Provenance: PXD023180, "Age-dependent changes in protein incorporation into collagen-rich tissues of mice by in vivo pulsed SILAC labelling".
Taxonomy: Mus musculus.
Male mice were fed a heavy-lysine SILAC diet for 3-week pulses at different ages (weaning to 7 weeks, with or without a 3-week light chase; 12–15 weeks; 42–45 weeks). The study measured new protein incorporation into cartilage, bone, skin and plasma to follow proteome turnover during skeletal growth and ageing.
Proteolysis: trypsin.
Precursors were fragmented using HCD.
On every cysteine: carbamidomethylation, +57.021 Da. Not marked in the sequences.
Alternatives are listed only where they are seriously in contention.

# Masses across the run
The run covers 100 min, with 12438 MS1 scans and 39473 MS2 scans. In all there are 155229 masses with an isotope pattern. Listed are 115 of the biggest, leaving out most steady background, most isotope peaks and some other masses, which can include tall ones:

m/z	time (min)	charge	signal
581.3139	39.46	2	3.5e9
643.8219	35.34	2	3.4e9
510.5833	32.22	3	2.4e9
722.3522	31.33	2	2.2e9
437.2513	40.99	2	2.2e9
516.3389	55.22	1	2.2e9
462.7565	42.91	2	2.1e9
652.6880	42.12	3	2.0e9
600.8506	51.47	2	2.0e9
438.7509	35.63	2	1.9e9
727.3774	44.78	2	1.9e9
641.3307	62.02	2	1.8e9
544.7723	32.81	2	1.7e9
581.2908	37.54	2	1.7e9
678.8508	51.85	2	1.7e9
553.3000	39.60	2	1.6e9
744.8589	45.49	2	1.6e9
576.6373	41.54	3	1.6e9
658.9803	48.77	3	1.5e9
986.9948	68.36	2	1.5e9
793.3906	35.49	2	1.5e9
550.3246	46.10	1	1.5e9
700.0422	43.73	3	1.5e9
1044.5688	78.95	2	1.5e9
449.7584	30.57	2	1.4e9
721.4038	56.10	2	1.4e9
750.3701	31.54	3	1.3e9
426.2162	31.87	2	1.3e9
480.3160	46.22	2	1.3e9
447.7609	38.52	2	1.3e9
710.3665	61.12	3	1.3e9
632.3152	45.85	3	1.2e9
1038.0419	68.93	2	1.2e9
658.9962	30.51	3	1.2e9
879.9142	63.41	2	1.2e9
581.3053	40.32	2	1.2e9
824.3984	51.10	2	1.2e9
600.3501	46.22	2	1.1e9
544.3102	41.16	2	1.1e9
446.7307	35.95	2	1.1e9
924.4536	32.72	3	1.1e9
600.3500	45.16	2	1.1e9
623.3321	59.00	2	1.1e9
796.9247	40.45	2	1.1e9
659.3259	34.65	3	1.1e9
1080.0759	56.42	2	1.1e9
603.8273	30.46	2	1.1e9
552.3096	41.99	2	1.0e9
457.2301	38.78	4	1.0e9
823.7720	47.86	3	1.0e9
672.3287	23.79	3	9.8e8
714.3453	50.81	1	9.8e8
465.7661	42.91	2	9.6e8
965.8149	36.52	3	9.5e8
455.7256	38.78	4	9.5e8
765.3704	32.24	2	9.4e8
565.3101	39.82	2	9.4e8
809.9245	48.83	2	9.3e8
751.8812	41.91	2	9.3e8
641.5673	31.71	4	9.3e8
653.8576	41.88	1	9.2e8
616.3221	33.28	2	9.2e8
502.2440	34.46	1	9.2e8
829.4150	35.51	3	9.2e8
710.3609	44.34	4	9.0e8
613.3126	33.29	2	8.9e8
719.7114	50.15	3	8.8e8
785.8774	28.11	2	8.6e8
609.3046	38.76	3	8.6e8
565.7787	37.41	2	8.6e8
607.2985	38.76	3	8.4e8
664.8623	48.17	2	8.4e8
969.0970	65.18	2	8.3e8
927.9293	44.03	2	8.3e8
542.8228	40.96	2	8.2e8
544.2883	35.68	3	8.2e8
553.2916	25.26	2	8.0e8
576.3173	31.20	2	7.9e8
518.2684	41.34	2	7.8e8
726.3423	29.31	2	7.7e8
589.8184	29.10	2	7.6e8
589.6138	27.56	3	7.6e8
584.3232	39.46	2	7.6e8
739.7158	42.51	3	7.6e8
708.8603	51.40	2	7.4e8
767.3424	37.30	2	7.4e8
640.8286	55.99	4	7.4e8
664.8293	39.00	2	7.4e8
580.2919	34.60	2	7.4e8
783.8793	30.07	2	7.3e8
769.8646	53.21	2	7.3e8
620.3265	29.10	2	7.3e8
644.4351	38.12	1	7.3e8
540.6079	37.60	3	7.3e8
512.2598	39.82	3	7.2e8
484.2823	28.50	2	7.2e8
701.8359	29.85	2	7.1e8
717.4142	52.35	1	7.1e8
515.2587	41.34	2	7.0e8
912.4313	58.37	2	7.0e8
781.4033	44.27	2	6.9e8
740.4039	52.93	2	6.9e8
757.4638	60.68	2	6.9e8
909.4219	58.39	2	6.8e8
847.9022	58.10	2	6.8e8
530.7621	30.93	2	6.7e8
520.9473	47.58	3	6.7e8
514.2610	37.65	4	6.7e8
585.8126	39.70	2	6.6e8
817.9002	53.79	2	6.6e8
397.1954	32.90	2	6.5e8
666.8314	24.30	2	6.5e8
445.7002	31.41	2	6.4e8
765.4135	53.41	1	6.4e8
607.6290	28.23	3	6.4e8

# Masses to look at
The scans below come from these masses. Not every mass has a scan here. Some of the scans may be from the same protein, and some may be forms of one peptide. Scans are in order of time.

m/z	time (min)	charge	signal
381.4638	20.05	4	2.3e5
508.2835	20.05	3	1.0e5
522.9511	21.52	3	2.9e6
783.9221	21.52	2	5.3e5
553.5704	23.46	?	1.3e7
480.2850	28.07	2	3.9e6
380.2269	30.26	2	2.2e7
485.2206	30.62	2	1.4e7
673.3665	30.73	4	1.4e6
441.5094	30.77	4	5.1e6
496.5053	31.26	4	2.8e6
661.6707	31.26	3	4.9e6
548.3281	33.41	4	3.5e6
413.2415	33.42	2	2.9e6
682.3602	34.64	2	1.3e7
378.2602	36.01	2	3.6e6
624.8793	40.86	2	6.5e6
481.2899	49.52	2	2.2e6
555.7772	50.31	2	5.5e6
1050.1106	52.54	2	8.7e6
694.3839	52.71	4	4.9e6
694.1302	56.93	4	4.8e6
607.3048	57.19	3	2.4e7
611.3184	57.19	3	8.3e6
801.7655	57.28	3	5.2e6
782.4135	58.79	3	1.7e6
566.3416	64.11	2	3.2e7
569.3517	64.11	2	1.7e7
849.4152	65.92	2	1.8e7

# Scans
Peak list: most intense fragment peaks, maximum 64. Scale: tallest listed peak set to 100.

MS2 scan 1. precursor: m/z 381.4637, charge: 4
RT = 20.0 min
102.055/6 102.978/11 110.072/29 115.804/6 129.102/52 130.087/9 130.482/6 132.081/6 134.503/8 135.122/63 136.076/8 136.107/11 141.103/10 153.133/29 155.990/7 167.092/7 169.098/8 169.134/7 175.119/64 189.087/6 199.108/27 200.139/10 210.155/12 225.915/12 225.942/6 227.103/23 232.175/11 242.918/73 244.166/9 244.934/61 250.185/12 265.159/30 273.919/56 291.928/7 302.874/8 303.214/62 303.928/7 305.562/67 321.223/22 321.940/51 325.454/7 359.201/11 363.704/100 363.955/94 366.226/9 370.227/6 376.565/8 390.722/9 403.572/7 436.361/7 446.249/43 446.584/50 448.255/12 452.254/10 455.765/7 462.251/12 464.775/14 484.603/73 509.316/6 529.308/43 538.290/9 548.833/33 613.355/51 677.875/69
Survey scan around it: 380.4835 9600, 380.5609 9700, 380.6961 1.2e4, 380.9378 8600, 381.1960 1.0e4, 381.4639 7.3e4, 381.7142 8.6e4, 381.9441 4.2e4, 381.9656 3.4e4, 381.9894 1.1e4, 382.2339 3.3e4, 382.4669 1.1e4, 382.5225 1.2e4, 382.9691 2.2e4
Assigned peaks: 102.055: E immonium, 141.103: a2, 169.098: b2, 175.119: y1, 265.159: y4^2, 303.214: y2, 363.704: y12^4, 363.955: y12^4 M+1, 366.226: y9^3, 452.254: y11^3, 484.603: y12^3, 529.308: y4, 548.833: y9^2, 613.355: y10^2, 677.875: y11^2
Assignment: APEESKRPVPEKR, 0.99

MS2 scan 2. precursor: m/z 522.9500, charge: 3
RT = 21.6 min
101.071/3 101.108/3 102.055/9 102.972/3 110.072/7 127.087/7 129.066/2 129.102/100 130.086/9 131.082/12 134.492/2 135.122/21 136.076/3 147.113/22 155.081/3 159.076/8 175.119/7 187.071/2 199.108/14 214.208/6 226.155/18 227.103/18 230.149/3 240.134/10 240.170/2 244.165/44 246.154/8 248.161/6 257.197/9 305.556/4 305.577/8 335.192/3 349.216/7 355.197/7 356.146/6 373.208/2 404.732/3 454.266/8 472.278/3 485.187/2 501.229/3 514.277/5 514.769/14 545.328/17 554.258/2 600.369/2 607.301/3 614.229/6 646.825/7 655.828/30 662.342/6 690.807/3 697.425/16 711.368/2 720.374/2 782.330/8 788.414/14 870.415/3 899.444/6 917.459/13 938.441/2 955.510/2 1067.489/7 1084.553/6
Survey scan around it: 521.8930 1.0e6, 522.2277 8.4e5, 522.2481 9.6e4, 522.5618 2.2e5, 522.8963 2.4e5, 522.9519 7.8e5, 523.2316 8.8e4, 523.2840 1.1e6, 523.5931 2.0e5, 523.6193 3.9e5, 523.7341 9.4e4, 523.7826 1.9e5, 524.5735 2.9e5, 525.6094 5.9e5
Assigned peaks: 101.108: a1, 102.055: E immonium, 129.102: b2^2, 130.086: y1-NH3, 147.113: y1, 199.108: int PE-CO, 226.155: y2-H2O, 227.103: int PE, 240.170: b2-NH3, 244.165: y2, 257.197: b2, 349.216: y6^2, 355.197: y3-H2O, 356.146: int PEE, 373.208: y3, 404.732: y7-H2O^2, 454.266: y4-H2O, 472.278: y4, 485.187: int PEEE, 600.369: y5, 607.301: y10^2, 614.229: int PEEEE, 646.825: y11-H2O^2, 655.828: y11^2, 662.342: b11^2, 697.425: y6, 711.368: y12-NH3^2, 870.415: b7, 955.510: y8, 1084.553: y9
Assignment: KKPEEEEPKVEPK, 0.99

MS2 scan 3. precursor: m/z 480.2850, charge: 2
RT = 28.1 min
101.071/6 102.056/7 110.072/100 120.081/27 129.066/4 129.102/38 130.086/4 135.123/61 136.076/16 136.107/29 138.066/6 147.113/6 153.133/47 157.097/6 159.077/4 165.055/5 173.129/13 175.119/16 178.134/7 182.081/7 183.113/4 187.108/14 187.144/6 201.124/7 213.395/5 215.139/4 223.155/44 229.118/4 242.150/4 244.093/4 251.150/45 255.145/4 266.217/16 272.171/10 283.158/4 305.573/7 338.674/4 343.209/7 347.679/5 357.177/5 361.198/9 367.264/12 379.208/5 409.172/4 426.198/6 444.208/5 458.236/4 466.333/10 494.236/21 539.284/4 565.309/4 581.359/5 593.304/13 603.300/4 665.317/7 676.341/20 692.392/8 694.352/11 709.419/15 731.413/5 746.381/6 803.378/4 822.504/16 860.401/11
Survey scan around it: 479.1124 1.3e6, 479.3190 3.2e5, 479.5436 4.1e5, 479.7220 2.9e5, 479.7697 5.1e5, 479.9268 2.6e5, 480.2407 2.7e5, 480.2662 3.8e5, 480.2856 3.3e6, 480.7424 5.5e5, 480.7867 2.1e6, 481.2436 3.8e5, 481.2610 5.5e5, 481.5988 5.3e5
Assigned peaks: 101.071: Q immonium, 110.072: H immonium, 135.123: y1-H2O, 136.107: y1-NH3, 153.133: y1, 173.129: int VT-CO, 183.113: int VT-H2O, 187.144: int TL-CO, 201.124: int VT, 215.139: int TL, 223.155: a2, 242.150: int LQ, 244.093: int QD, 251.150: b2, 266.217: y2, 338.674: b6-H2O^2, 347.679: b6^2, 357.177: int LQD, 361.198: b3-H2O, 367.264: y3, 379.208: b3, 444.208: int QDVT, 466.333: y4, 494.236: b4, 565.309: a5, 581.359: y5, 593.304: b5, 676.341: b6-H2O, 692.392: y6-NH3, 694.352: b6, 709.419: y6, 822.504: y7
Assignment: HLQDVTLK[Label:13C(6)], 0.99

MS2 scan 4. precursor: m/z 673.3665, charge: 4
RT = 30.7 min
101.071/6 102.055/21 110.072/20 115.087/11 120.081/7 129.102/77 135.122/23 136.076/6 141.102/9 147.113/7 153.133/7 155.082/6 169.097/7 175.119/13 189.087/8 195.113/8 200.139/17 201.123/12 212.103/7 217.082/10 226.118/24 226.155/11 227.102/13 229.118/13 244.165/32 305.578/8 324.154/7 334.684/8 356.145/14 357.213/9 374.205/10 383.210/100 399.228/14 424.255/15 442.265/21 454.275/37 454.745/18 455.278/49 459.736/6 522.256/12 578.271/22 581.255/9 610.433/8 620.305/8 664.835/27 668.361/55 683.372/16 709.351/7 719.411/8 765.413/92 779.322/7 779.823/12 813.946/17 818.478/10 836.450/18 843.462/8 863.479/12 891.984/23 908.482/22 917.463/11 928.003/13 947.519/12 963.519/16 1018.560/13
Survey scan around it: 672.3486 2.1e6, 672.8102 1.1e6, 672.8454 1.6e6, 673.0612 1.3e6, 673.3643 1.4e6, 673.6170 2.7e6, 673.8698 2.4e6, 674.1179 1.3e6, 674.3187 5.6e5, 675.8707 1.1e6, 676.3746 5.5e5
Assigned peaks: 101.071: Q immonium, 102.055: E immonium, 129.102: y1-H2O, 141.102: int AP-CO, 147.113: y1, 169.097: int AP, 195.113: int PP, 200.139: b2, 201.123: int VE-CO, 226.118: int PQ, 226.155: y2-H2O, 227.102: int PE, 229.118: int VE, 244.165: y2, 324.154: int PPE, 334.684: y6^2, 356.145: int PEE, 374.205: y7-H2O^2, 383.210: y7^2, 424.255: y4-H2O, 442.265: y4, 454.745: b8^2, 522.256: int PPEPT, 581.255: int PEEPQ, 668.361: y6, 683.372: b6, 765.413: y7, 813.946: b15^2, 836.450: y8, 843.462: y16^2, 863.479: b16^2, 891.984: y17^2, 908.482: b8, 928.003: b17^2, 963.519: b18^2
Assignment: AKKPEEPQPPPKAVEVEAPPEPTPK, 0.99

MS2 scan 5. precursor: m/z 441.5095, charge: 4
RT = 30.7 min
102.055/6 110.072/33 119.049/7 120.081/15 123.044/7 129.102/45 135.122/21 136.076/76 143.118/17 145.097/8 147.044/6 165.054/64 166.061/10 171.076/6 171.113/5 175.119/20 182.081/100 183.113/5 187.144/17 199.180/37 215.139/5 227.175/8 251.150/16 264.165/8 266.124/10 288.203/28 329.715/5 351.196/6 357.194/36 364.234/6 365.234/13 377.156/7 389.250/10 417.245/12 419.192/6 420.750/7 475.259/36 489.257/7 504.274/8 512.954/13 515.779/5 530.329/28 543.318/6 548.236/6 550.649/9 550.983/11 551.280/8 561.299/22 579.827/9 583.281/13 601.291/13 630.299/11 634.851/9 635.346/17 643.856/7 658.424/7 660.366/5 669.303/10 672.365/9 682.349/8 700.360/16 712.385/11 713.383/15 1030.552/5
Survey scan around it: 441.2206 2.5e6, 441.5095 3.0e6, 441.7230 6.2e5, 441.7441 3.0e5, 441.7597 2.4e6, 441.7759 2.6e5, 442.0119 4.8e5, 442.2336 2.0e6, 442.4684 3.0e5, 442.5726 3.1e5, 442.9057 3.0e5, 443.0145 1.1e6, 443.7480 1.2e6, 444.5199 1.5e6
Assigned peaks: 102.055: E immonium, 110.072: H immonium, 175.119: y1, 199.180: a2, 227.175: b2, 288.203: y2, 329.715: y5^2, 364.234: int LIH, 365.234: y6^2, 417.245: y3, 420.750: y7-H2O^2, 475.259: y12^3, 512.954: y13^3, 515.779: y9^2, 530.329: y4, 550.649: y14^3, 550.983: y14^3 M+1, 579.827: y10^2, 634.851: y11-H2O^2, 635.346: y11-NH3^2, 643.856: y11^2, 658.424: y5, 712.385: y12^2, 1030.552: y9
Assignment: ILIHQKGDEAKLEIR, 0.99

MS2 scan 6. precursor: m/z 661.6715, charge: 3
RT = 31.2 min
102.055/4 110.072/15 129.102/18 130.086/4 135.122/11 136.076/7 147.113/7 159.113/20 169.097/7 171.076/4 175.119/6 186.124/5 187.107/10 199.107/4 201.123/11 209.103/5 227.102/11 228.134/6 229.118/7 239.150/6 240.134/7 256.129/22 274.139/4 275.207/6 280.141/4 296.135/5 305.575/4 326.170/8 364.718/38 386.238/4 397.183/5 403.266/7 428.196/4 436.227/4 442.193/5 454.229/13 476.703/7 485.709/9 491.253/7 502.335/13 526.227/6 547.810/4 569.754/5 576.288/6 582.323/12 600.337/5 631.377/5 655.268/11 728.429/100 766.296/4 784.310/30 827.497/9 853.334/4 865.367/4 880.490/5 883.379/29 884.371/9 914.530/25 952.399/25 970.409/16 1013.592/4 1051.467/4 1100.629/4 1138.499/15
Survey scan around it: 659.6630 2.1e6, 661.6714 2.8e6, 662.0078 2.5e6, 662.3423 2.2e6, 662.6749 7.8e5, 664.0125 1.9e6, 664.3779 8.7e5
Assigned peaks: 102.055: E immonium, 110.072: H immonium, 129.102: y1-H2O, 130.086: y1-NH3, 147.113: y1, 159.113: int VS-CO, 169.097: int VS-H2O, 187.107: int VS, 199.107: int PE-CO, 201.123: int EV-CO, 227.102: int PE, 228.134: int VQ, 229.118: int EV, 256.129: int SVS-H2O, 274.139: int SVS, 275.207: y2, 296.135: b3, 326.170: int VPE, 364.718: y6^2, 386.238: y3-NH3, 397.183: b4, 403.266: y3, 442.193: b8^2, 454.229: int PEVQ, 476.703: b9-H2O^2, 485.709: b9^2, 502.335: y4, 526.227: b5, 569.754: b11-H2O^2, 582.323: int PEVQK, 631.377: y5, 655.268: b6, 728.429: y6, 766.296: b7-H2O, 784.310: b7, 827.497: y7, 865.367: b8-H2O, 883.379: b8, 914.530: y8, 952.399: b9-H2O, 970.409: b9, 1013.592: y9, 1051.467: b10-H2O, 1100.629: y10, 1138.499: b11-H2O
Assignment: ASHTEEEVSVSVPEVQKK, 0.99

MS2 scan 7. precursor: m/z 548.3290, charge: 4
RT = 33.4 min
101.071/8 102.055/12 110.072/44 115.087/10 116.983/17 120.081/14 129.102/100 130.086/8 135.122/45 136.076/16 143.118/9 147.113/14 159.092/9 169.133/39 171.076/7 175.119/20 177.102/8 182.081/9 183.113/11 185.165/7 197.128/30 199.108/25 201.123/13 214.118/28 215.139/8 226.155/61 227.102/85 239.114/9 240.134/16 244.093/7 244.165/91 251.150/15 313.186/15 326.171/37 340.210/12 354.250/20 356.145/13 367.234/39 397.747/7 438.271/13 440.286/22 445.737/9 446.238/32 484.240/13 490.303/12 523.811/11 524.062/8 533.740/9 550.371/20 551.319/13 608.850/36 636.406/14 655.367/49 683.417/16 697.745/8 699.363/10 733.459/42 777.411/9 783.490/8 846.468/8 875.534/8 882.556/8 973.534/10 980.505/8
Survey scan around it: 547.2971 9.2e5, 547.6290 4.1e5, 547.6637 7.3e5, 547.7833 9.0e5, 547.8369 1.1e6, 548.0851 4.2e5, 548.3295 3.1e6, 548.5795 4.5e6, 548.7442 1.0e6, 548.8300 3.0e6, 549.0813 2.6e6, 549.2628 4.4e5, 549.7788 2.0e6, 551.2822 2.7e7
Assigned peaks: 102.055: E immonium, 129.102: y1-H2O, 130.086: y1-NH3, 147.113: y1, 169.133: a2, 197.128: b2, 226.155: y2-H2O, 244.165: y2, 326.171: b3, 354.250: int PKK, 356.145: int PEE, 367.234: y7^2, 438.271: b8^2, 440.286: y4, 484.240: int PEEK, 490.303: int PPVPV, 550.371: int PKKPV, 551.319: b15^3, 608.850: y11^2, 636.406: y6, 697.745: y19^3, 733.459: y7, 875.534: b8
Assignment: VPEVPKKPVPEEKPPVPVPK, 0.99

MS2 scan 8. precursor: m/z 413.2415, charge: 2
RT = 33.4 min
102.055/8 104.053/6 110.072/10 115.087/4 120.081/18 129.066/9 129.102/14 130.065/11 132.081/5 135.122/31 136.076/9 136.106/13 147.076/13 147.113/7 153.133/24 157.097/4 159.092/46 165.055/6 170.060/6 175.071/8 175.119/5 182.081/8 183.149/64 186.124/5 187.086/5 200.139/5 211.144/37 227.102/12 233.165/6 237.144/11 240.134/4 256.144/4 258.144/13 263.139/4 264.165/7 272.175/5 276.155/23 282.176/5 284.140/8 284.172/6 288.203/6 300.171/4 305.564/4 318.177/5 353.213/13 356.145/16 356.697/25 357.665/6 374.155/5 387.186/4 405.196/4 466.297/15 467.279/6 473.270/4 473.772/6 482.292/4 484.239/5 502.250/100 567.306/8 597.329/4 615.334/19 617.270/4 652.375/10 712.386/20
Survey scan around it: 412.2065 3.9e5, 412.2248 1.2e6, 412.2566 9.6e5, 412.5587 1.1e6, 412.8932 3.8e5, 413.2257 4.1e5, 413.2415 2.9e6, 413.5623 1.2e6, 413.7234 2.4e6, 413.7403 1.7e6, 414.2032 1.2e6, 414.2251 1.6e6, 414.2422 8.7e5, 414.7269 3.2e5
Assigned peaks: 102.055: E immonium, 129.102: y1-H2O, 147.113: y1, 183.149: a2, 211.144: b2, 227.102: int PE, 258.144: y2-H2O, 276.155: y2, 356.145: int PEE, 356.697: y6^2, 387.186: y3-H2O, 405.196: y3, 484.239: y4-H2O, 502.250: y4, 597.329: y5-H2O, 615.334: y5, 712.386: y6
Assignment: LPLPEEK, 0.99

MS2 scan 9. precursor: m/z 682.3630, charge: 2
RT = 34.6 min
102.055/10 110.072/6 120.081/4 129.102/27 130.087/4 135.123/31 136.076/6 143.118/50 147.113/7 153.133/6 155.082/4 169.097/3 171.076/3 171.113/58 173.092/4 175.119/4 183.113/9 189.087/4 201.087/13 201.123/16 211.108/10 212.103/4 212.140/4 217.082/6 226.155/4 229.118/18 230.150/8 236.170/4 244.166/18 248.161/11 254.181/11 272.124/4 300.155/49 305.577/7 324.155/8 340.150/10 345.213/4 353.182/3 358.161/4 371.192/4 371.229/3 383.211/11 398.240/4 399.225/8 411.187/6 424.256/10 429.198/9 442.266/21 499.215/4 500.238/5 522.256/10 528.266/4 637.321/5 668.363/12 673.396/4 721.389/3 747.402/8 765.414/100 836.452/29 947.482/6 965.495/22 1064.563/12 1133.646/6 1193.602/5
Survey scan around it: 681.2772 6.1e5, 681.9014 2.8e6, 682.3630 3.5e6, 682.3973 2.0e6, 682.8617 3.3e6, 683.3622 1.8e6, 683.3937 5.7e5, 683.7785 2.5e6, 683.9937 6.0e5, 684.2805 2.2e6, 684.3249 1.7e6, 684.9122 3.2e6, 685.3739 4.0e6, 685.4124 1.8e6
Relative to scan 4, the neutral mass is about 1326.73 Da lighter. Recurring here: that scan's y1, y2, y4, y6, y7, y7^2 and y8.
Assigned peaks: 102.055: E immonium, 129.102: y1-H2O, 130.087: y1-NH3, 143.118: a2, 147.113: y1, 169.097: int AP, 171.113: b2, 173.092: int EA-CO, 201.087: int EA, 201.123: int VE-CO, 211.108: int VE-H2O, 226.155: y2-H2O, 229.118: int VE, 244.166: y2, 300.155: b3, 324.155: int PPE, 340.150: int EVE-H2O, 345.213: y3, 358.161: int EVE, 371.229: a4, 383.211: y7^2, 399.225: b4, 424.256: y4-H2O, 429.198: int EVEA, 442.266: y4, 522.256: int PPEPT, 528.266: b5, 668.363: y6, 747.402: y7-H2O, 765.414: y7, 836.452: y8, 947.482: y9-H2O, 965.495: y9, 1064.563: y10, 1193.602: y11
Assignment: AVEVEAPPEPTPK, 0.90

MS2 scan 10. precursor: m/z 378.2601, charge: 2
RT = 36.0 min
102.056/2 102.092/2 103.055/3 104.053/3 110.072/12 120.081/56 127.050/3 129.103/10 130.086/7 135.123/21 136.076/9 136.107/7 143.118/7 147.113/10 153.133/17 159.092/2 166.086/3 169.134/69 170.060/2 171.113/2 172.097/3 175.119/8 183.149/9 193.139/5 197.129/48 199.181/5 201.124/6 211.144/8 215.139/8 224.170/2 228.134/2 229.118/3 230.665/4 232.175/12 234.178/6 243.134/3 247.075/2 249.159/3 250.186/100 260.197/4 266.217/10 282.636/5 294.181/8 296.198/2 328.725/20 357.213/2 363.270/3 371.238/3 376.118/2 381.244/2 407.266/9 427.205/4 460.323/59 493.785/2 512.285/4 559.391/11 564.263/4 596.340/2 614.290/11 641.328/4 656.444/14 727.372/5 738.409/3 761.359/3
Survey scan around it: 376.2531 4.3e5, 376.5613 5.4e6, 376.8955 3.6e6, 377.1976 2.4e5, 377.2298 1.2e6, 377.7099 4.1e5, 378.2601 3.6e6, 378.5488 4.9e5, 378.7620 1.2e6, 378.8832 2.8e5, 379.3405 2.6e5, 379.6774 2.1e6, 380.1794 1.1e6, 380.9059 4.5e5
Assigned peaks: 135.123: y1-H2O, 136.107: y1-NH3, 153.133: y1, 169.134: a2, 183.149: int PI-CO, 197.129: b2, 211.144: int PI, 230.665: y4^2, 232.175: y2-H2O, 250.186: y2, 294.181: int PVP, 296.198: b3, 328.725: y6^2, 363.270: y3, 407.266: int PVPI, 460.323: y4, 559.391: y5, 656.444: y6
Assignment: VPVPIPK[Label:13C(6)], 0.99

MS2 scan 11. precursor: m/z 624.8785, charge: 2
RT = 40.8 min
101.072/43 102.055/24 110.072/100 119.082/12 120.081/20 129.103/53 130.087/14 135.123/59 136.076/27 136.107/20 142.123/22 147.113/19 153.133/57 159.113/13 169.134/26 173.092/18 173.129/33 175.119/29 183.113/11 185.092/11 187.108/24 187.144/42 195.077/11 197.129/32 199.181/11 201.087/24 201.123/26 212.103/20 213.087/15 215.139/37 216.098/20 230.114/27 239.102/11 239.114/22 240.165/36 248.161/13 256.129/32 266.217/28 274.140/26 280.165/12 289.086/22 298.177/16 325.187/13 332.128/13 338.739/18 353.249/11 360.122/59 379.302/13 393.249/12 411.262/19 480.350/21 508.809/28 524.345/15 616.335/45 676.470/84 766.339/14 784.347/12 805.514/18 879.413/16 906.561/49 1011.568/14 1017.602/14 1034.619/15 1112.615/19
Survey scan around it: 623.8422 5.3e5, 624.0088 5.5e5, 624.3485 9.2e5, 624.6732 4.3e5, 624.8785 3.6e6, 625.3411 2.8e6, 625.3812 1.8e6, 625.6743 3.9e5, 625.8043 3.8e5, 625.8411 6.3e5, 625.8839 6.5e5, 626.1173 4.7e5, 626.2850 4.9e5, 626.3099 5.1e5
Assigned peaks: 101.072: Q immonium, 102.055: E immonium, 135.123: y1-H2O, 136.107: y1-NH3, 153.133: y1, 187.144: a2, 197.129: b2-H2O, 215.139: b2, 266.217: y2, 280.165: int PVT-H2O, 298.177: int PVT, 325.187: b3-H2O, 338.739: y6^2, 379.302: y3, 411.262: int PVTL, 480.350: y4, 508.809: y9-H2O^2, 524.345: int PVTLI, 676.470: y6, 805.514: y7, 906.561: y8, 1017.602: y9-NH3, 1034.619: y9
Assignment: LTQTEPVTLIK[Label:13C(6)], 0.99

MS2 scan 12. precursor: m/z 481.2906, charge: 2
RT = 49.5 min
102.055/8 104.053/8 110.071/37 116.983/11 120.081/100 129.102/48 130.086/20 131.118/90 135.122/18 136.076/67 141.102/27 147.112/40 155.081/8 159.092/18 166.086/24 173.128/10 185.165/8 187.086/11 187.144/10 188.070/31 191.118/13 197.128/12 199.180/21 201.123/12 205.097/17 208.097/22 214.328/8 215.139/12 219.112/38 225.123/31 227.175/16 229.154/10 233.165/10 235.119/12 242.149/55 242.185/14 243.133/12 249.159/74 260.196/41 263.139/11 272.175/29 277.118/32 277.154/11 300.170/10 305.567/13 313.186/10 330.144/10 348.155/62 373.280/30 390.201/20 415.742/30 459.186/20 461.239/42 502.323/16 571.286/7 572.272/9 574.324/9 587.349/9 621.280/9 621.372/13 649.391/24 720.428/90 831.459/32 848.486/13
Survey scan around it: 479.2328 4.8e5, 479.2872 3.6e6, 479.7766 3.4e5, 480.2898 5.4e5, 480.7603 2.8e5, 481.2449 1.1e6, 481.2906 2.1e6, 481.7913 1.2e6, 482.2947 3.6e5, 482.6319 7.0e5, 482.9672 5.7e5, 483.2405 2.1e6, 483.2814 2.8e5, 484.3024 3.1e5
Assigned peaks: 102.055: E immonium, 120.081: F immonium, 129.102: y1-H2O, 130.086: y1-NH3, 147.112: y1, 225.123: b2-NH3, 242.149: b2, 242.185: y2-H2O, 260.196: y2, 313.186: b3, 330.144: int AFE-H2O, 348.155: int AFE, 373.280: y3, 390.201: int FEL, 415.742: y7-H2O^2, 461.239: int AFEL, 502.323: y4, 571.286: b5-H2O, 572.272: b5-NH3, 649.391: y5, 720.428: y6, 831.459: y7-NH3, 848.486: y7
Assignment: LQAFELLK, 0.99

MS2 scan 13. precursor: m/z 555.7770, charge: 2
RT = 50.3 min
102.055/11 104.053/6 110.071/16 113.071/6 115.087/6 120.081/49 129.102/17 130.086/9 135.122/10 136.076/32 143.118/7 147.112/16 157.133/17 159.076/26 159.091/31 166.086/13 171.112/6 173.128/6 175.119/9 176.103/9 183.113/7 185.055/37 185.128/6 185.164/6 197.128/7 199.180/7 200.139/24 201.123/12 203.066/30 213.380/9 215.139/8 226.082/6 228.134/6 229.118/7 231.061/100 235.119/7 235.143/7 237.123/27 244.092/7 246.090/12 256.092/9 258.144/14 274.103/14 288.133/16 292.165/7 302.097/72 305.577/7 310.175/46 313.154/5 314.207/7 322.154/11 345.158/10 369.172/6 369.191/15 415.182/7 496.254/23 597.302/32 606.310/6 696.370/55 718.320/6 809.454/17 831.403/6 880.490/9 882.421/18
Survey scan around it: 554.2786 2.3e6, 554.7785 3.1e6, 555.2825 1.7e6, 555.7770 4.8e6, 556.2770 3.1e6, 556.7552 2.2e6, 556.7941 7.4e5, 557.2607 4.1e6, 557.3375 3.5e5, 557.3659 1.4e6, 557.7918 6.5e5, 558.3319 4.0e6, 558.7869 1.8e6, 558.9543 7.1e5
Assigned peaks: 129.102: y1-H2O, 130.086: y1-NH3, 136.076: Y immonium, 147.112: y1, 157.133: int AI-CO, 159.091: W immonium, 173.128: int VT-CO, 183.113: int VT-H2O, 185.128: int AI, 201.123: int VT, 203.066: a2, 231.061: b2, 274.103: a3, 288.133: int TW, 292.165: y2-H2O, 302.097: b3, 310.175: y2, 314.207: int IVT, 415.182: b4, 496.254: y3, 597.302: y4, 696.370: y5, 809.454: y6, 880.490: y7
Assignment: DDAIVTWYK, 0.99

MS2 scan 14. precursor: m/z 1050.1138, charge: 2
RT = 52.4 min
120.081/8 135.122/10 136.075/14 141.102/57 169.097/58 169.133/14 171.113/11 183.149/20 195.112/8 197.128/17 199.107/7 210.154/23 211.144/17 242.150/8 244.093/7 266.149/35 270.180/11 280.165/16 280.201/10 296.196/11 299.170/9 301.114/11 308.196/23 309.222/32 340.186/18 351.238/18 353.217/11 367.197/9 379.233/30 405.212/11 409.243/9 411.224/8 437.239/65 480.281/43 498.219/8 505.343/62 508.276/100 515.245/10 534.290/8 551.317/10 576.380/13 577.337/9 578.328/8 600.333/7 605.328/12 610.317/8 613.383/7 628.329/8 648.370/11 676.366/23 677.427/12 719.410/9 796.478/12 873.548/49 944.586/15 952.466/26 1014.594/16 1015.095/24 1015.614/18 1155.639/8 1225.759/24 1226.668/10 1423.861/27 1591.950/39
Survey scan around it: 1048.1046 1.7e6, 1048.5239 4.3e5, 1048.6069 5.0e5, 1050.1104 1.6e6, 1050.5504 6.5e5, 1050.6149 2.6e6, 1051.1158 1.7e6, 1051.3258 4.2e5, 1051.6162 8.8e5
Assigned peaks: 135.122: y1-H2O, 141.102: a2, 169.097: b2, 169.133: int PV-CO, 171.113: int PT-CO, 183.149: int PI-CO, 195.112: int PP, 197.128: int PV, 199.107: int PT, 210.154: y2, 211.144: int PI, 266.149: b3, 296.196: int PVV, 308.196: int PPI, 309.222: y3, 340.186: int PIE, 351.238: a4, 353.217: int PIAA, 367.197: int PAPT, 379.233: b4, 409.243: int PTPI, 411.224: int IEPA, 437.239: int PPIE, 480.281: a5, 505.343: y5, 508.276: b5, 534.290: int PPIEP, 551.317: int PTPIAA, 576.380: y6, 577.337: a6, 605.328: b6, 613.383: y13^2, 648.370: a7, 676.366: b7, 677.427: y7, 796.478: y17^2, 873.548: y9, 944.586: y10, 1014.594: y21^2, 1015.095: y21^2 M+1, 1015.614: y11, 1155.639: b12, 1225.759: y13, 1226.668: b13, 1423.861: y15, 1591.950: y17
Assignment: APPIEPAPTPIAAPVTAPVVGK[Label:13C(6)], 0.99

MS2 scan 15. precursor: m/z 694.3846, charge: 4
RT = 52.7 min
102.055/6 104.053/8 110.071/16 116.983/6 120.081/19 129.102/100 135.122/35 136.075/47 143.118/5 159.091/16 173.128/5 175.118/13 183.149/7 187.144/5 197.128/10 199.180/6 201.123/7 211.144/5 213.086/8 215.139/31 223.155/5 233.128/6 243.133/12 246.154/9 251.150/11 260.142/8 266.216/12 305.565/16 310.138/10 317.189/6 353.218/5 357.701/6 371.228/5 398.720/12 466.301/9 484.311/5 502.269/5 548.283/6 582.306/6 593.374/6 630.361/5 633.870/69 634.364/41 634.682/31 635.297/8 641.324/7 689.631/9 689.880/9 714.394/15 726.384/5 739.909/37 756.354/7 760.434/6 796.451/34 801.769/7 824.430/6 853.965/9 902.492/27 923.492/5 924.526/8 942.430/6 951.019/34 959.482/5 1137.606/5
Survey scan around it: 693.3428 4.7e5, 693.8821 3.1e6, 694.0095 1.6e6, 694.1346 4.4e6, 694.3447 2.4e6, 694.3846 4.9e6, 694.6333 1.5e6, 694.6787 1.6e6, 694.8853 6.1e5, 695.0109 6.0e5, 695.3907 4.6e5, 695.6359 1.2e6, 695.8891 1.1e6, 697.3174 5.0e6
Assigned peaks: 102.055: a1, 104.053: M immonium, 175.118: y1, 215.139: a2, 243.133: b2, 310.138: int PPD, 353.218: b3-H2O, 357.701: y6^2, 371.228: b3, 466.301: b4-H2O, 484.311: b4, 502.269: int KLEM, 582.306: b10-H2O^2, 633.870: y11^2, 635.297: int PPDIPD, 689.631: precursor-NH3^4, 689.880: precursor-NH3^4 M+1, 714.394: y6, 726.384: b6-H2O, 739.909: y13^2, 796.451: y14^2, 853.965: y15^2, 902.492: y16^2, 924.526: y8, 951.019: y17^2
Assignment: EIKLEMKPPDIPDSRVPIPTMPIR isolated at M+2, 0.99

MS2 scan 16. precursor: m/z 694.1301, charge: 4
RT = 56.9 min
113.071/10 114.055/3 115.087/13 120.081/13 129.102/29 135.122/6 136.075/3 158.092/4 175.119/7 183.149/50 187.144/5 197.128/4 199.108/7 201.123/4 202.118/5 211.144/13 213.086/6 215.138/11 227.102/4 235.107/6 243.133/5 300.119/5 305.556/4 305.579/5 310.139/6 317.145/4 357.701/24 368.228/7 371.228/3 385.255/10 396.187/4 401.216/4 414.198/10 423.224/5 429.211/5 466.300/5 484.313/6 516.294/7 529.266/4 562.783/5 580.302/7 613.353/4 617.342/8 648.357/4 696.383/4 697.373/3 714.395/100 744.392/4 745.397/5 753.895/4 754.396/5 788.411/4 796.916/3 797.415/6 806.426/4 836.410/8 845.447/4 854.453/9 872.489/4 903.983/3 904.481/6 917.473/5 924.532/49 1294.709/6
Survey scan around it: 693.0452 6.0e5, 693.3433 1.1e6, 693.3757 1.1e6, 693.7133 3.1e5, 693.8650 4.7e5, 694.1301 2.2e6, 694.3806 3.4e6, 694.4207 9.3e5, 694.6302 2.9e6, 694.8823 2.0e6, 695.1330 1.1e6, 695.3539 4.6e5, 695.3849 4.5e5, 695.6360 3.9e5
Assigned peaks: 158.092: y1-NH3, 175.119: y1, 183.149: int IP-CO, 197.128: int VP, 199.108: int PT, 211.144: int IP, 213.086: int PD, 215.138: a2, 243.133: b2, 300.119: int PDS, 310.139: int PPD, 357.701: y6^2, 368.228: y3-NH3, 371.228: b3, 385.255: y3, 423.224: int PPDI, 466.300: b4-H2O, 484.313: b4, 516.294: y4, 613.353: b5, 617.342: y5, 696.383: b12^2, 697.373: y6-NH3, 714.395: y6, 744.392: b6, 745.397: b6 M+1, 753.895: b13^2, 754.396: b13^2 M+1, 788.411: b14-H2O^2, 797.415: b14^2, 845.447: y15-NH3^2, 872.489: b7, 924.532: y8, 1294.709: b11
Assignment: EIKLEMKPPDIPDSRVPIPTMPIR isolated at M+1, 0.90

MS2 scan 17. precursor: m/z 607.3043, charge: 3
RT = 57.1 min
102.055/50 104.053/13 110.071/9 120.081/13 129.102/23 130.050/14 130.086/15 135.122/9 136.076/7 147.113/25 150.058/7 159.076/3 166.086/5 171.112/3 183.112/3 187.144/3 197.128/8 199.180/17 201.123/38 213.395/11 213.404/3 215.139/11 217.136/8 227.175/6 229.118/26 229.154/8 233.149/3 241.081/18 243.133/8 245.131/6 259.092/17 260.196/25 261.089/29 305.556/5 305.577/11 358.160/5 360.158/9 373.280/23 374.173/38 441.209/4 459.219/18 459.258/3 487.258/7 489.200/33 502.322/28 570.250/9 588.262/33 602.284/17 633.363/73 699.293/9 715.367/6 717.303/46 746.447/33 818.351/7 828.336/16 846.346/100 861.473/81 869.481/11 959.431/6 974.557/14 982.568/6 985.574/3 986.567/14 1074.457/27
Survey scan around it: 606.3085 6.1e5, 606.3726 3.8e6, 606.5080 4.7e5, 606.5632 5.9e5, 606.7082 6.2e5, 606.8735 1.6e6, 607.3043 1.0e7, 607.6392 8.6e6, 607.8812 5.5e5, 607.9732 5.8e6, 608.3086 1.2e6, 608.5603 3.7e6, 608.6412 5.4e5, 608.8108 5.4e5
Assigned peaks: 102.055: E immonium, 104.053: M immonium, 129.102: y1-H2O, 130.086: y1-NH3, 147.113: y1, 187.144: y3^2, 199.180: int LL-CO, 201.123: int ID-CO, 215.139: int EI-CO, 217.136: int IM-CO, 227.175: int LL, 229.118: int ID, 241.081: int EE-H2O, 243.133: int EI, 245.131: int IM, 259.092: int EE, 260.196: y2, 261.089: int ME, 358.160: int EID, 360.158: int DIM, 373.280: y3, 374.173: int IME, 441.209: b5-H2O, 459.219: b5, 487.258: int IMEL, 489.200: int DIME, 502.322: y4, 570.250: b6-H2O, 588.262: b6, 633.363: y5, 699.293: b7-H2O, 717.303: b7, 746.447: y6, 818.351: a8, 828.336: b8-H2O, 846.346: b8, 861.473: y7, 959.431: b9, 974.557: y8, 1074.457: b10
Assignment: KGSGEEEEIDIMELLK, 0.99

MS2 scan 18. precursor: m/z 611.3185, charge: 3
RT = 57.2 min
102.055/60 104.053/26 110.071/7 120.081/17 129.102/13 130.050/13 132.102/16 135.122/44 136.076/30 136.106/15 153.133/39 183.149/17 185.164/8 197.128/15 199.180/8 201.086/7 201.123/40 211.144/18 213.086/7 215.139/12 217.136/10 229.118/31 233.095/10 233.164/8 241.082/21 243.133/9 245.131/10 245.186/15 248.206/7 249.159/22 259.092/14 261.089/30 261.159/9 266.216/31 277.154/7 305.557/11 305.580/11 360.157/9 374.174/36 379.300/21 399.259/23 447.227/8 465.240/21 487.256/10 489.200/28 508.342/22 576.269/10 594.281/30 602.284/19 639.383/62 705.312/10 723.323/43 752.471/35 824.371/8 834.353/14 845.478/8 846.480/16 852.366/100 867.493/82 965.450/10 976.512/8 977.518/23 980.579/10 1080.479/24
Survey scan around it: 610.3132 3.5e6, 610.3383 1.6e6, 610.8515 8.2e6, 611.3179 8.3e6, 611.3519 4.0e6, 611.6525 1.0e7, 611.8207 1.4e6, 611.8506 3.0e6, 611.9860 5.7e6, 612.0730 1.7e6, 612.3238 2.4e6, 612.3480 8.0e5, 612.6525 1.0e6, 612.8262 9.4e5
Assigned peaks: 102.055: E immonium, 104.053: M immonium, 135.122: y1-H2O, 136.106: y1-NH3, 153.133: y1, 201.123: int ID-CO, 215.139: int EI-CO, 217.136: int IM-CO, 229.118: int ID, 233.095: int ME-CO, 241.082: int EE-H2O, 243.133: int EI, 245.131: int IM, 248.206: y2-H2O, 259.092: int EE, 261.089: int ME, 266.216: y2, 360.157: int DIM, 374.174: int IME, 379.300: y3, 447.227: b5-H2O, 465.240: b5, 487.256: int IMEL, 489.200: int DIME, 508.342: y4, 576.269: b6-H2O, 594.281: b6, 639.383: y5, 705.312: b7-H2O, 723.323: b7, 752.471: y6, 824.371: a8, 834.353: b8-H2O, 852.366: b8, 867.493: y7, 965.450: b9, 980.579: y8, 1080.479: b10
Assignment: K[Label:13C(6)]GSGEEEEIDIMELLK[Label:13C(6)], 0.99

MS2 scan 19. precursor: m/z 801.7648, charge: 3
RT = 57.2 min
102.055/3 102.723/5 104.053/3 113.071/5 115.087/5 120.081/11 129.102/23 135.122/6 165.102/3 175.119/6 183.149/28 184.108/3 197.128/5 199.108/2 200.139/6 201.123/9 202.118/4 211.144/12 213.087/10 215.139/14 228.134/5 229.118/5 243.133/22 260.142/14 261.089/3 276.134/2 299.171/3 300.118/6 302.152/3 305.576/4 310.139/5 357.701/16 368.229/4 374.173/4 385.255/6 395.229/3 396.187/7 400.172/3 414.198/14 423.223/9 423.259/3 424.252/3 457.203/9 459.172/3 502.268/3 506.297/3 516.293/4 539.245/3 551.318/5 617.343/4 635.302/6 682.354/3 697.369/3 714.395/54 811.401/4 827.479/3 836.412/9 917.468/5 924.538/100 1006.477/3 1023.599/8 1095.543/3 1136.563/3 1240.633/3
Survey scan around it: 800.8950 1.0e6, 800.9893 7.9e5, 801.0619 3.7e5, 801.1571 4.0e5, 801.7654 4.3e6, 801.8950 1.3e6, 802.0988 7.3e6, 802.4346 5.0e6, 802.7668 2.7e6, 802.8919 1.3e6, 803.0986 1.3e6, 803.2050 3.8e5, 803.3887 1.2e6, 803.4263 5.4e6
Assigned peaks: 102.055: E immonium, 104.053: M immonium, 175.119: y1, 183.149: int IP-CO, 197.128: int VP, 199.108: int PT, 201.123: int DI-CO, 211.144: int IP, 213.087: int PD, 215.139: a2, 229.118: int DI, 243.133: b2, 260.142: int MK, 261.089: int EM, 300.118: int PDS, 310.139: int PPD, 357.701: y6^2, 368.229: y3-NH3, 374.173: b3, 385.255: y3, 423.223: int PPDI, 502.268: b4, 516.293: y4, 617.343: y5, 635.302: int PPDIPD, 697.369: y6-NH3, 714.395: y6, 811.401: b7, 827.479: y7, 924.538: y8, 1023.599: y9, 1136.563: b10
Assignment: LEMKPPDIPDSRVPIPTMPIR isolated at M+1, 0.90

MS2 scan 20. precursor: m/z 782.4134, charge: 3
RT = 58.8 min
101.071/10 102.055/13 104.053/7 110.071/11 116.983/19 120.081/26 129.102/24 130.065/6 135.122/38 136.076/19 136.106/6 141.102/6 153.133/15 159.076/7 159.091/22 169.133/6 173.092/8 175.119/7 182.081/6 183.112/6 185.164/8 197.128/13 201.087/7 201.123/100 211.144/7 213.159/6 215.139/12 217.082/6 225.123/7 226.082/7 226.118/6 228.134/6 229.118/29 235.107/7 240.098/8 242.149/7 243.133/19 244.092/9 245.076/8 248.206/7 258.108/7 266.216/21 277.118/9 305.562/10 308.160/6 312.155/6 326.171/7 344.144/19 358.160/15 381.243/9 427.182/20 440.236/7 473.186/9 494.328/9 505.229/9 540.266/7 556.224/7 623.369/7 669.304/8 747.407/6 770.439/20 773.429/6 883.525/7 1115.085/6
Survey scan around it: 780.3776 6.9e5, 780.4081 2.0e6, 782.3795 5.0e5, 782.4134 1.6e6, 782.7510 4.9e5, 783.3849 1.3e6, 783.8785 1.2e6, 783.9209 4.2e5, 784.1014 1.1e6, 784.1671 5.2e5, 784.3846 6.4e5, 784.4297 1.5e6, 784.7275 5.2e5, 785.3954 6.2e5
Assigned peaks: 101.071: Q immonium, 102.055: E immonium, 120.081: F immonium, 135.122: y1-H2O, 136.106: y1-NH3, 153.133: y1, 201.123: a2, 229.118: b2, 248.206: y2-H2O, 266.216: y2, 358.160: b3, 381.243: y3, 494.328: y4, 505.229: int FEID, 623.369: y5, 770.439: y6, 773.429: y13^2, 883.525: y7
Assignment: DIENQTVLK[Label:13C(6)]DNDAIFEIDIK[Label:13C(6)], 0.99

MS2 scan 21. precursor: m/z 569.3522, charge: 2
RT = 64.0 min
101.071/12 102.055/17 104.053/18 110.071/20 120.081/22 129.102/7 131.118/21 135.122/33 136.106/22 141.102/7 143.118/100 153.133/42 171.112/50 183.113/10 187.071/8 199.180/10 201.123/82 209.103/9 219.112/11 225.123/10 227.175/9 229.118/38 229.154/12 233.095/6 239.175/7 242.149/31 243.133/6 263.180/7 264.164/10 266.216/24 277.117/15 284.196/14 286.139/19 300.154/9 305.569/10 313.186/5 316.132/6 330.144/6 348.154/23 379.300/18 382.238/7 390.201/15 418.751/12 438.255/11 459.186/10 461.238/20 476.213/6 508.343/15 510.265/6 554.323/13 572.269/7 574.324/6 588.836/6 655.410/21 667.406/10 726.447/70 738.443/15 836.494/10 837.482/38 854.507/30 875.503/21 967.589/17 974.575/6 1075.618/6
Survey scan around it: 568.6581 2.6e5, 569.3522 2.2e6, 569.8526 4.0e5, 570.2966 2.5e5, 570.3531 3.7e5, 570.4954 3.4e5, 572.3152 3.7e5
Assigned peaks: 101.071: Q immonium, 102.055: E immonium, 120.081: F immonium, 135.122: y1-H2O, 136.106: y1-NH3, 143.118: a2, 153.133: y1, 171.112: b2, 199.180: int LL-CO, 219.112: int AF, 225.123: int EL-H2O, 227.175: int LL, 242.149: int LQ, 243.133: int EL, 266.216: y2, 277.117: int FE, 284.196: b3, 313.186: int LQA, 330.144: int AFE-H2O, 348.154: int AFE, 379.300: y3, 390.201: int FEL, 418.751: y7-H2O^2, 461.238: int AFEL, 476.213: int QAFE, 508.343: y4, 655.410: y5, 726.447: y6, 836.494: y7-H2O, 837.482: y7-NH3, 854.507: y7, 967.589: y8
Assignment: GLLQAFELLK[Label:13C(6)], 0.99

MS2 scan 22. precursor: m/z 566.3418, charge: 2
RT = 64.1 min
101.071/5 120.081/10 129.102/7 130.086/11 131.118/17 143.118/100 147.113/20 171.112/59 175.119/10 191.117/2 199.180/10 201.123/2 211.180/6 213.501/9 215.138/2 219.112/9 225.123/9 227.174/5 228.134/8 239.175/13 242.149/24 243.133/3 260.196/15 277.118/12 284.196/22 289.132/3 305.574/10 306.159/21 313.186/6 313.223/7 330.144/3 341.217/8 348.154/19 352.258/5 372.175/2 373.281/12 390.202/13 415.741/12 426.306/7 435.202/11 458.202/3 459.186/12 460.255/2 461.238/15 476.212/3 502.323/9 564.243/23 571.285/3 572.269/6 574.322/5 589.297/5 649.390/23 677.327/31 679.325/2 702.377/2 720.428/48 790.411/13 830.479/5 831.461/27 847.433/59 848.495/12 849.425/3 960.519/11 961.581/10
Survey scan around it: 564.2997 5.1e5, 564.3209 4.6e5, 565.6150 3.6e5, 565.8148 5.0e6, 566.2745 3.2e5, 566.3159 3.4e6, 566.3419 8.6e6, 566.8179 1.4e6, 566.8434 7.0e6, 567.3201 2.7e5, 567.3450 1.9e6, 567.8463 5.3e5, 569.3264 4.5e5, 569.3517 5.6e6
Relative to scan 21, the neutral mass is about 6.02 Da lighter. The peaks in common include scan 21's b2 and b3. Moved by the same mass: scan 21's y1 to 147.113, y2 to 260.196, y3 to 373.281, y4 to 502.323, y5 to 649.390.
Assigned peaks: 101.071: Q immonium, 120.081: F immonium, 129.102: y1-H2O, 130.086: y1-NH3, 143.118: a2, 147.113: y1, 171.112: b2, 191.117: int AF-CO, 199.180: int LL-CO, 215.138: int EL-CO, 219.112: int AF, 225.123: int EL-H2O, 227.174: int LL, 242.149: int LQ, 243.133: int EL, 260.196: y2, 277.118: int FE, 284.196: b3, 313.186: int LQA, 330.144: int AFE-H2O, 348.154: int AFE, 373.281: y3, 390.202: int FEL, 415.741: y7-H2O^2, 460.255: int LQAF, 461.238: int AFEL, 476.212: int QAFE, 502.323: y4, 649.390: y5, 720.428: y6, 830.479: y7-H2O, 831.461: y7-NH3
Assignment: GLLQAFELLK, 0.99

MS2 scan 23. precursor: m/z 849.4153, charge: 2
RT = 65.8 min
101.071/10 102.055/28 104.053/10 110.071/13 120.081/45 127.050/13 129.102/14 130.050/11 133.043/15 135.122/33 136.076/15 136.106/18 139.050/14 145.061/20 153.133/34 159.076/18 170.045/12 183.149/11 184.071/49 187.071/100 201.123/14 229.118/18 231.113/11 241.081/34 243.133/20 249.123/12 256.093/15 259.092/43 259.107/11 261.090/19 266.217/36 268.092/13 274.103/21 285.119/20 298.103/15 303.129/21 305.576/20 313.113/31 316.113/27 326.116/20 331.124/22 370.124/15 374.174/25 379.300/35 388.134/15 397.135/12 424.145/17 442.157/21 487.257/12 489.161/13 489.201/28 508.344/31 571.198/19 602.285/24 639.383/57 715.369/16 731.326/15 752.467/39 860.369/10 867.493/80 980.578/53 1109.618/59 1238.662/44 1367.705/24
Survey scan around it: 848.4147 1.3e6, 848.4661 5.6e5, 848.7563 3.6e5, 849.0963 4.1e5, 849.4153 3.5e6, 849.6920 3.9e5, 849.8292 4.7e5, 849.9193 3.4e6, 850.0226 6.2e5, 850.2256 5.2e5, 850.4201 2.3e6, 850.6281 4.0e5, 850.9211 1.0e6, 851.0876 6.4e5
Against scan 18, this peptide measures about 134.12 Da lighter. Shared peaks include scan 18's y1, y2, y3, y4, y5, y6, y7 and y8. Moved by the same mass: scan 18's b5 to 331.124 (b4 here).
Assigned peaks: 102.055: E immonium, 104.053: M immonium, 127.050: b2-H2O, 135.122: y1-H2O, 136.106: y1-NH3, 145.061: b2, 153.133: y1, 159.076: int GE-CO, 184.071: b3-H2O, 187.071: int GE, 201.123: int ID-CO, 229.118: int ID, 241.081: int EE-H2O, 243.133: int EI, 256.093: int SGE-H2O, 259.092: int EE, 261.090: int ME, 266.217: y2, 274.103: int SGE, 298.103: int GEE-H2O, 303.129: a4, 313.113: b4-H2O, 316.113: int GEE, 331.124: b4, 370.124: int EEE-H2O, 374.174: int IME, 379.300: y3, 388.134: int EEE, 442.157: b5-H2O, 487.257: int IMEL, 489.201: int DIME, 508.344: y4, 571.198: b6-H2O, 639.383: y5, 752.467: y6, 867.493: y7, 980.578: y8, 1109.618: y9, 1238.662: y10, 1367.705: y11
Assignment: GSGEEEEIDIMELLK[Label:13C(6)], 0.99

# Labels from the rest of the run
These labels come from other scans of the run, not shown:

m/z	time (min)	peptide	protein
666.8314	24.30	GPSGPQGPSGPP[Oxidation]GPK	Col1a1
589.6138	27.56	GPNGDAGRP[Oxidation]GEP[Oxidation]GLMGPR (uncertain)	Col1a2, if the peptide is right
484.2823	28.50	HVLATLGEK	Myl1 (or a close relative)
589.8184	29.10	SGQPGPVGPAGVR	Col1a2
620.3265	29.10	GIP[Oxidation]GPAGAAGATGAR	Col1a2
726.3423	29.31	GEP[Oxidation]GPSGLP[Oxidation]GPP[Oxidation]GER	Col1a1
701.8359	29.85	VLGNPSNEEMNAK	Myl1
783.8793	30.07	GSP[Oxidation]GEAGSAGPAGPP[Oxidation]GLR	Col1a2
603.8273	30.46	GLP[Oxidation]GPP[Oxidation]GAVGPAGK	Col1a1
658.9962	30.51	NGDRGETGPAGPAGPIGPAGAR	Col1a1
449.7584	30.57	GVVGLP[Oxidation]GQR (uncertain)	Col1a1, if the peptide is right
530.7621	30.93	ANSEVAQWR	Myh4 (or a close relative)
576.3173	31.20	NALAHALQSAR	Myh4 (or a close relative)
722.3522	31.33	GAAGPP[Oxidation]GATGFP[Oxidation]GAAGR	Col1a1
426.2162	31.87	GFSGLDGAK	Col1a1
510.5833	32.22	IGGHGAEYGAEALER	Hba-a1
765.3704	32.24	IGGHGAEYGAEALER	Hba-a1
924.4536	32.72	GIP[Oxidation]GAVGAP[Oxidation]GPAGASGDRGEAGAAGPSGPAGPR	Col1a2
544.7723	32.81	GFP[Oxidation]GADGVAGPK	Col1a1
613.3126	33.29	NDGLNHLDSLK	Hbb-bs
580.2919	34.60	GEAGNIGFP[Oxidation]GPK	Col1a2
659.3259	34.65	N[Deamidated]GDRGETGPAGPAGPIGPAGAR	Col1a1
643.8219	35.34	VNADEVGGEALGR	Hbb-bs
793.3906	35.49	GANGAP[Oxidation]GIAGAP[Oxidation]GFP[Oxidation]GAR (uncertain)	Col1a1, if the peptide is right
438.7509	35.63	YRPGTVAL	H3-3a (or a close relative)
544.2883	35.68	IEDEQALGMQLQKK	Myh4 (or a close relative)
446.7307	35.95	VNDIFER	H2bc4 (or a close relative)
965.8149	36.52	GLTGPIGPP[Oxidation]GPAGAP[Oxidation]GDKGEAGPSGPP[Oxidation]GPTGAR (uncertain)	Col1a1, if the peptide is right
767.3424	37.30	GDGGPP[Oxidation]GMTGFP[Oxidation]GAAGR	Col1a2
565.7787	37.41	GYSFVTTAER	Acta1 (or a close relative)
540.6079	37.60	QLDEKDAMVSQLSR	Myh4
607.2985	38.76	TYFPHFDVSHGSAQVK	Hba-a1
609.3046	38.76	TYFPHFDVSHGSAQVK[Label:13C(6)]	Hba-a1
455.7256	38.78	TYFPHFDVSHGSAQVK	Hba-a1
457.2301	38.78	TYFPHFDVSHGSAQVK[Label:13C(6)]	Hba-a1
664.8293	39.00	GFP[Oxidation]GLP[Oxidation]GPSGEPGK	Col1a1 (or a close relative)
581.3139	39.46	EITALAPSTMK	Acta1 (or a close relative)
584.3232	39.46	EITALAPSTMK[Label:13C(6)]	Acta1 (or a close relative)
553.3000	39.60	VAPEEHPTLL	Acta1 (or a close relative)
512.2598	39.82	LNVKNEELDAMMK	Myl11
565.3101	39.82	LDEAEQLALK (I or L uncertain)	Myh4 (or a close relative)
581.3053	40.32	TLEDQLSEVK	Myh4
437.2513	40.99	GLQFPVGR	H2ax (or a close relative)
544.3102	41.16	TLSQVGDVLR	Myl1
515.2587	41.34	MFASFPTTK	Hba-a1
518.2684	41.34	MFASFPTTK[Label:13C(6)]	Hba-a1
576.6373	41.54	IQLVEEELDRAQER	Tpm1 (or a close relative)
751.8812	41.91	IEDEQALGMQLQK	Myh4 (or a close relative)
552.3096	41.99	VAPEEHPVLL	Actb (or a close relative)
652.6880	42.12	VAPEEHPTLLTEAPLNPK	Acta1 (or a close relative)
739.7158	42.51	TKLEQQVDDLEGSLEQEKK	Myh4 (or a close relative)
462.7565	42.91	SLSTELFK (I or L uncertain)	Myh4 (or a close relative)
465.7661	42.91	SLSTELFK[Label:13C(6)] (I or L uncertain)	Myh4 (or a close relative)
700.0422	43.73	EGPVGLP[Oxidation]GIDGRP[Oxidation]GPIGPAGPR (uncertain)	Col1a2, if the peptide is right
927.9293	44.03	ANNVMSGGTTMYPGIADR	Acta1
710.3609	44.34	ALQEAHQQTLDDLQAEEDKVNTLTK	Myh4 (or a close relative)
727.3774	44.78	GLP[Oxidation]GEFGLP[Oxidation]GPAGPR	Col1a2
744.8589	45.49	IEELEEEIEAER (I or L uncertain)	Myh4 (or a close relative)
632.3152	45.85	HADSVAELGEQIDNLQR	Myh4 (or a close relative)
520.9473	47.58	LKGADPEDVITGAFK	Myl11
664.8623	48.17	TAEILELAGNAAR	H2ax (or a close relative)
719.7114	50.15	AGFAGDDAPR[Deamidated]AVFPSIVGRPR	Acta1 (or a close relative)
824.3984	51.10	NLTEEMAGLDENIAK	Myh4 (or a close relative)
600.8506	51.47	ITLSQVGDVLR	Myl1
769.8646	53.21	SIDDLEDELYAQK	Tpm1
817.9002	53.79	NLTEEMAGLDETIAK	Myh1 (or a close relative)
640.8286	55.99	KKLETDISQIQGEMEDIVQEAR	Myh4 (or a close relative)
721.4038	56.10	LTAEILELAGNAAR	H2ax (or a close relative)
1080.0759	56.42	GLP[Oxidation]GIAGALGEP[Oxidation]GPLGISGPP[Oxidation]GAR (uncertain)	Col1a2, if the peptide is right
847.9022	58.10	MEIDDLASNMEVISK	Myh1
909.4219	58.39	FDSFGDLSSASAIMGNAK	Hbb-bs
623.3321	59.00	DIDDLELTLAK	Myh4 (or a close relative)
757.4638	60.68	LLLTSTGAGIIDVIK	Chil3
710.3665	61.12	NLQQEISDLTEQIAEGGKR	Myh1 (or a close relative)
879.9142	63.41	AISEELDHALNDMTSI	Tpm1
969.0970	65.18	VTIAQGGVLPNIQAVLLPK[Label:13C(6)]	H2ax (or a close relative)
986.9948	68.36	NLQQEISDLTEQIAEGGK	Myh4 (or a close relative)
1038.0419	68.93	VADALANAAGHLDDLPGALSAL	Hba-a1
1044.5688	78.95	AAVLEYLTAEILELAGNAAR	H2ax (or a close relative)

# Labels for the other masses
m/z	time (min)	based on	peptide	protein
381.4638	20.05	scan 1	APEESKRPVPEKR	Ttn
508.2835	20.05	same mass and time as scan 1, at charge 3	APEESKRPVPEKR	Ttn
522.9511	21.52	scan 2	KKPEEEEPKVEPK	Ttn
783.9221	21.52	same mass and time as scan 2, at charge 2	KKPEEEEPKVEPK	Ttn
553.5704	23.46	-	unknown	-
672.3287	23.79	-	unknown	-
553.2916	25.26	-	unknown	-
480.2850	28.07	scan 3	HLQDVTLK[Label:13C(6)]	Ttn
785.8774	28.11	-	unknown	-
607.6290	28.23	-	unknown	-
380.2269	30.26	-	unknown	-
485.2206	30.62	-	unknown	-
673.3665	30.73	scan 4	AKKPEEPQPPPKAVEVEAPPEPTPK	Ttn
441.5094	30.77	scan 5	ILIHQKGDEAKLEIR	Ttn
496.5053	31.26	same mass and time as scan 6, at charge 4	ASHTEEEVSVSVPEVQKK	Ttn
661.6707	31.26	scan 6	ASHTEEEVSVSVPEVQKK	Ttn
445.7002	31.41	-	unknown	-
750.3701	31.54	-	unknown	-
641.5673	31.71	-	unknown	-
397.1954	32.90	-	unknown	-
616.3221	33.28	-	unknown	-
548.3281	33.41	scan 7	VPEVPKKPVPEEKPPVPVPK	Ttn
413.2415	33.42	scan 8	LPLPEEK	Ttn
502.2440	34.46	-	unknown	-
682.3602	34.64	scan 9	AVEVEAPPEPTPK	Ttn
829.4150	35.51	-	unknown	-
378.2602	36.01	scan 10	VPVPIPK[Label:13C(6)]	Ttn
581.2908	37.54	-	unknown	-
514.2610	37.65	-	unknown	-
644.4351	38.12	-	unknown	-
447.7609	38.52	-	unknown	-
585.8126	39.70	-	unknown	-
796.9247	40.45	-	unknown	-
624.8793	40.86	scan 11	LTQTEPVTLIK[Label:13C(6)]	Ttn
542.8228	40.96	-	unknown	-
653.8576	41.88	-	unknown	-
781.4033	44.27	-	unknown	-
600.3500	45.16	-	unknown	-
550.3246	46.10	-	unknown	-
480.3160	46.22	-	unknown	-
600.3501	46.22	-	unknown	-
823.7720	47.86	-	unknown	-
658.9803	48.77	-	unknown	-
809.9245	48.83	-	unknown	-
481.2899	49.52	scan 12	LQAFELLK	Ttn
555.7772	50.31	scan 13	DDAIVTWYK	Ttn
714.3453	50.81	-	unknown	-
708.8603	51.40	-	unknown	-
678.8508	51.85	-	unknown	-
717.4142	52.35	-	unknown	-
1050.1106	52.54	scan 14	APPIEPAPTPIAAPVTAPVVGK[Label:13C(6)]	Ttn
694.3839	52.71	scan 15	EIKLEMKPPDIPDSRVPIPTMPIR isolated at M+2	Ttn
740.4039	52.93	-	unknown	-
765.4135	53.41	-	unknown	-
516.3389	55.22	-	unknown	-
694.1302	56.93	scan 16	EIKLEMKPPDIPDSRVPIPTMPIR isolated at M+1	Ttn
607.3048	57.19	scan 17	KGSGEEEEIDIMELLK	Ttn
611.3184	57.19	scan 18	K[Label:13C(6)]GSGEEEEIDIMELLK[Label:13C(6)]	Ttn
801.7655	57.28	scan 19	LEMKPPDIPDSRVPIPTMPIR isolated at M+1	Ttn
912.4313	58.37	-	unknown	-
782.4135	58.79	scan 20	DIENQTVLK[Label:13C(6)]DNDAIFEIDIK[Label:13C(6)]	Ttn
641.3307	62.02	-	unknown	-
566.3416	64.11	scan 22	GLLQAFELLK	Ttn
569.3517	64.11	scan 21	GLLQAFELLK[Label:13C(6)]	Ttn
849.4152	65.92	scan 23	GSGEEEEIDIMELLK[Label:13C(6)]	Ttn

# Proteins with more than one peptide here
- Scans 1, 2, 3, 4, 5, 6, 7, 8, 9, 10, 11, 12, 13, 14, 15, 16, 17, 18, 19, 20, 21, 22 and 23: 20 peptides of Titin (Ttn, A2ASS6). These scans cover residues 9389-9403, 9457-9472, 9493-9502, 9538-9568, 9638-9645, 9748-9756, 9815-9838, 9857-9863, 10136-10153, 10187-10193, 10481-10493, 10908-10927, 12746-12758, 12763-12787 and 12824-12845 of its 35213 residues.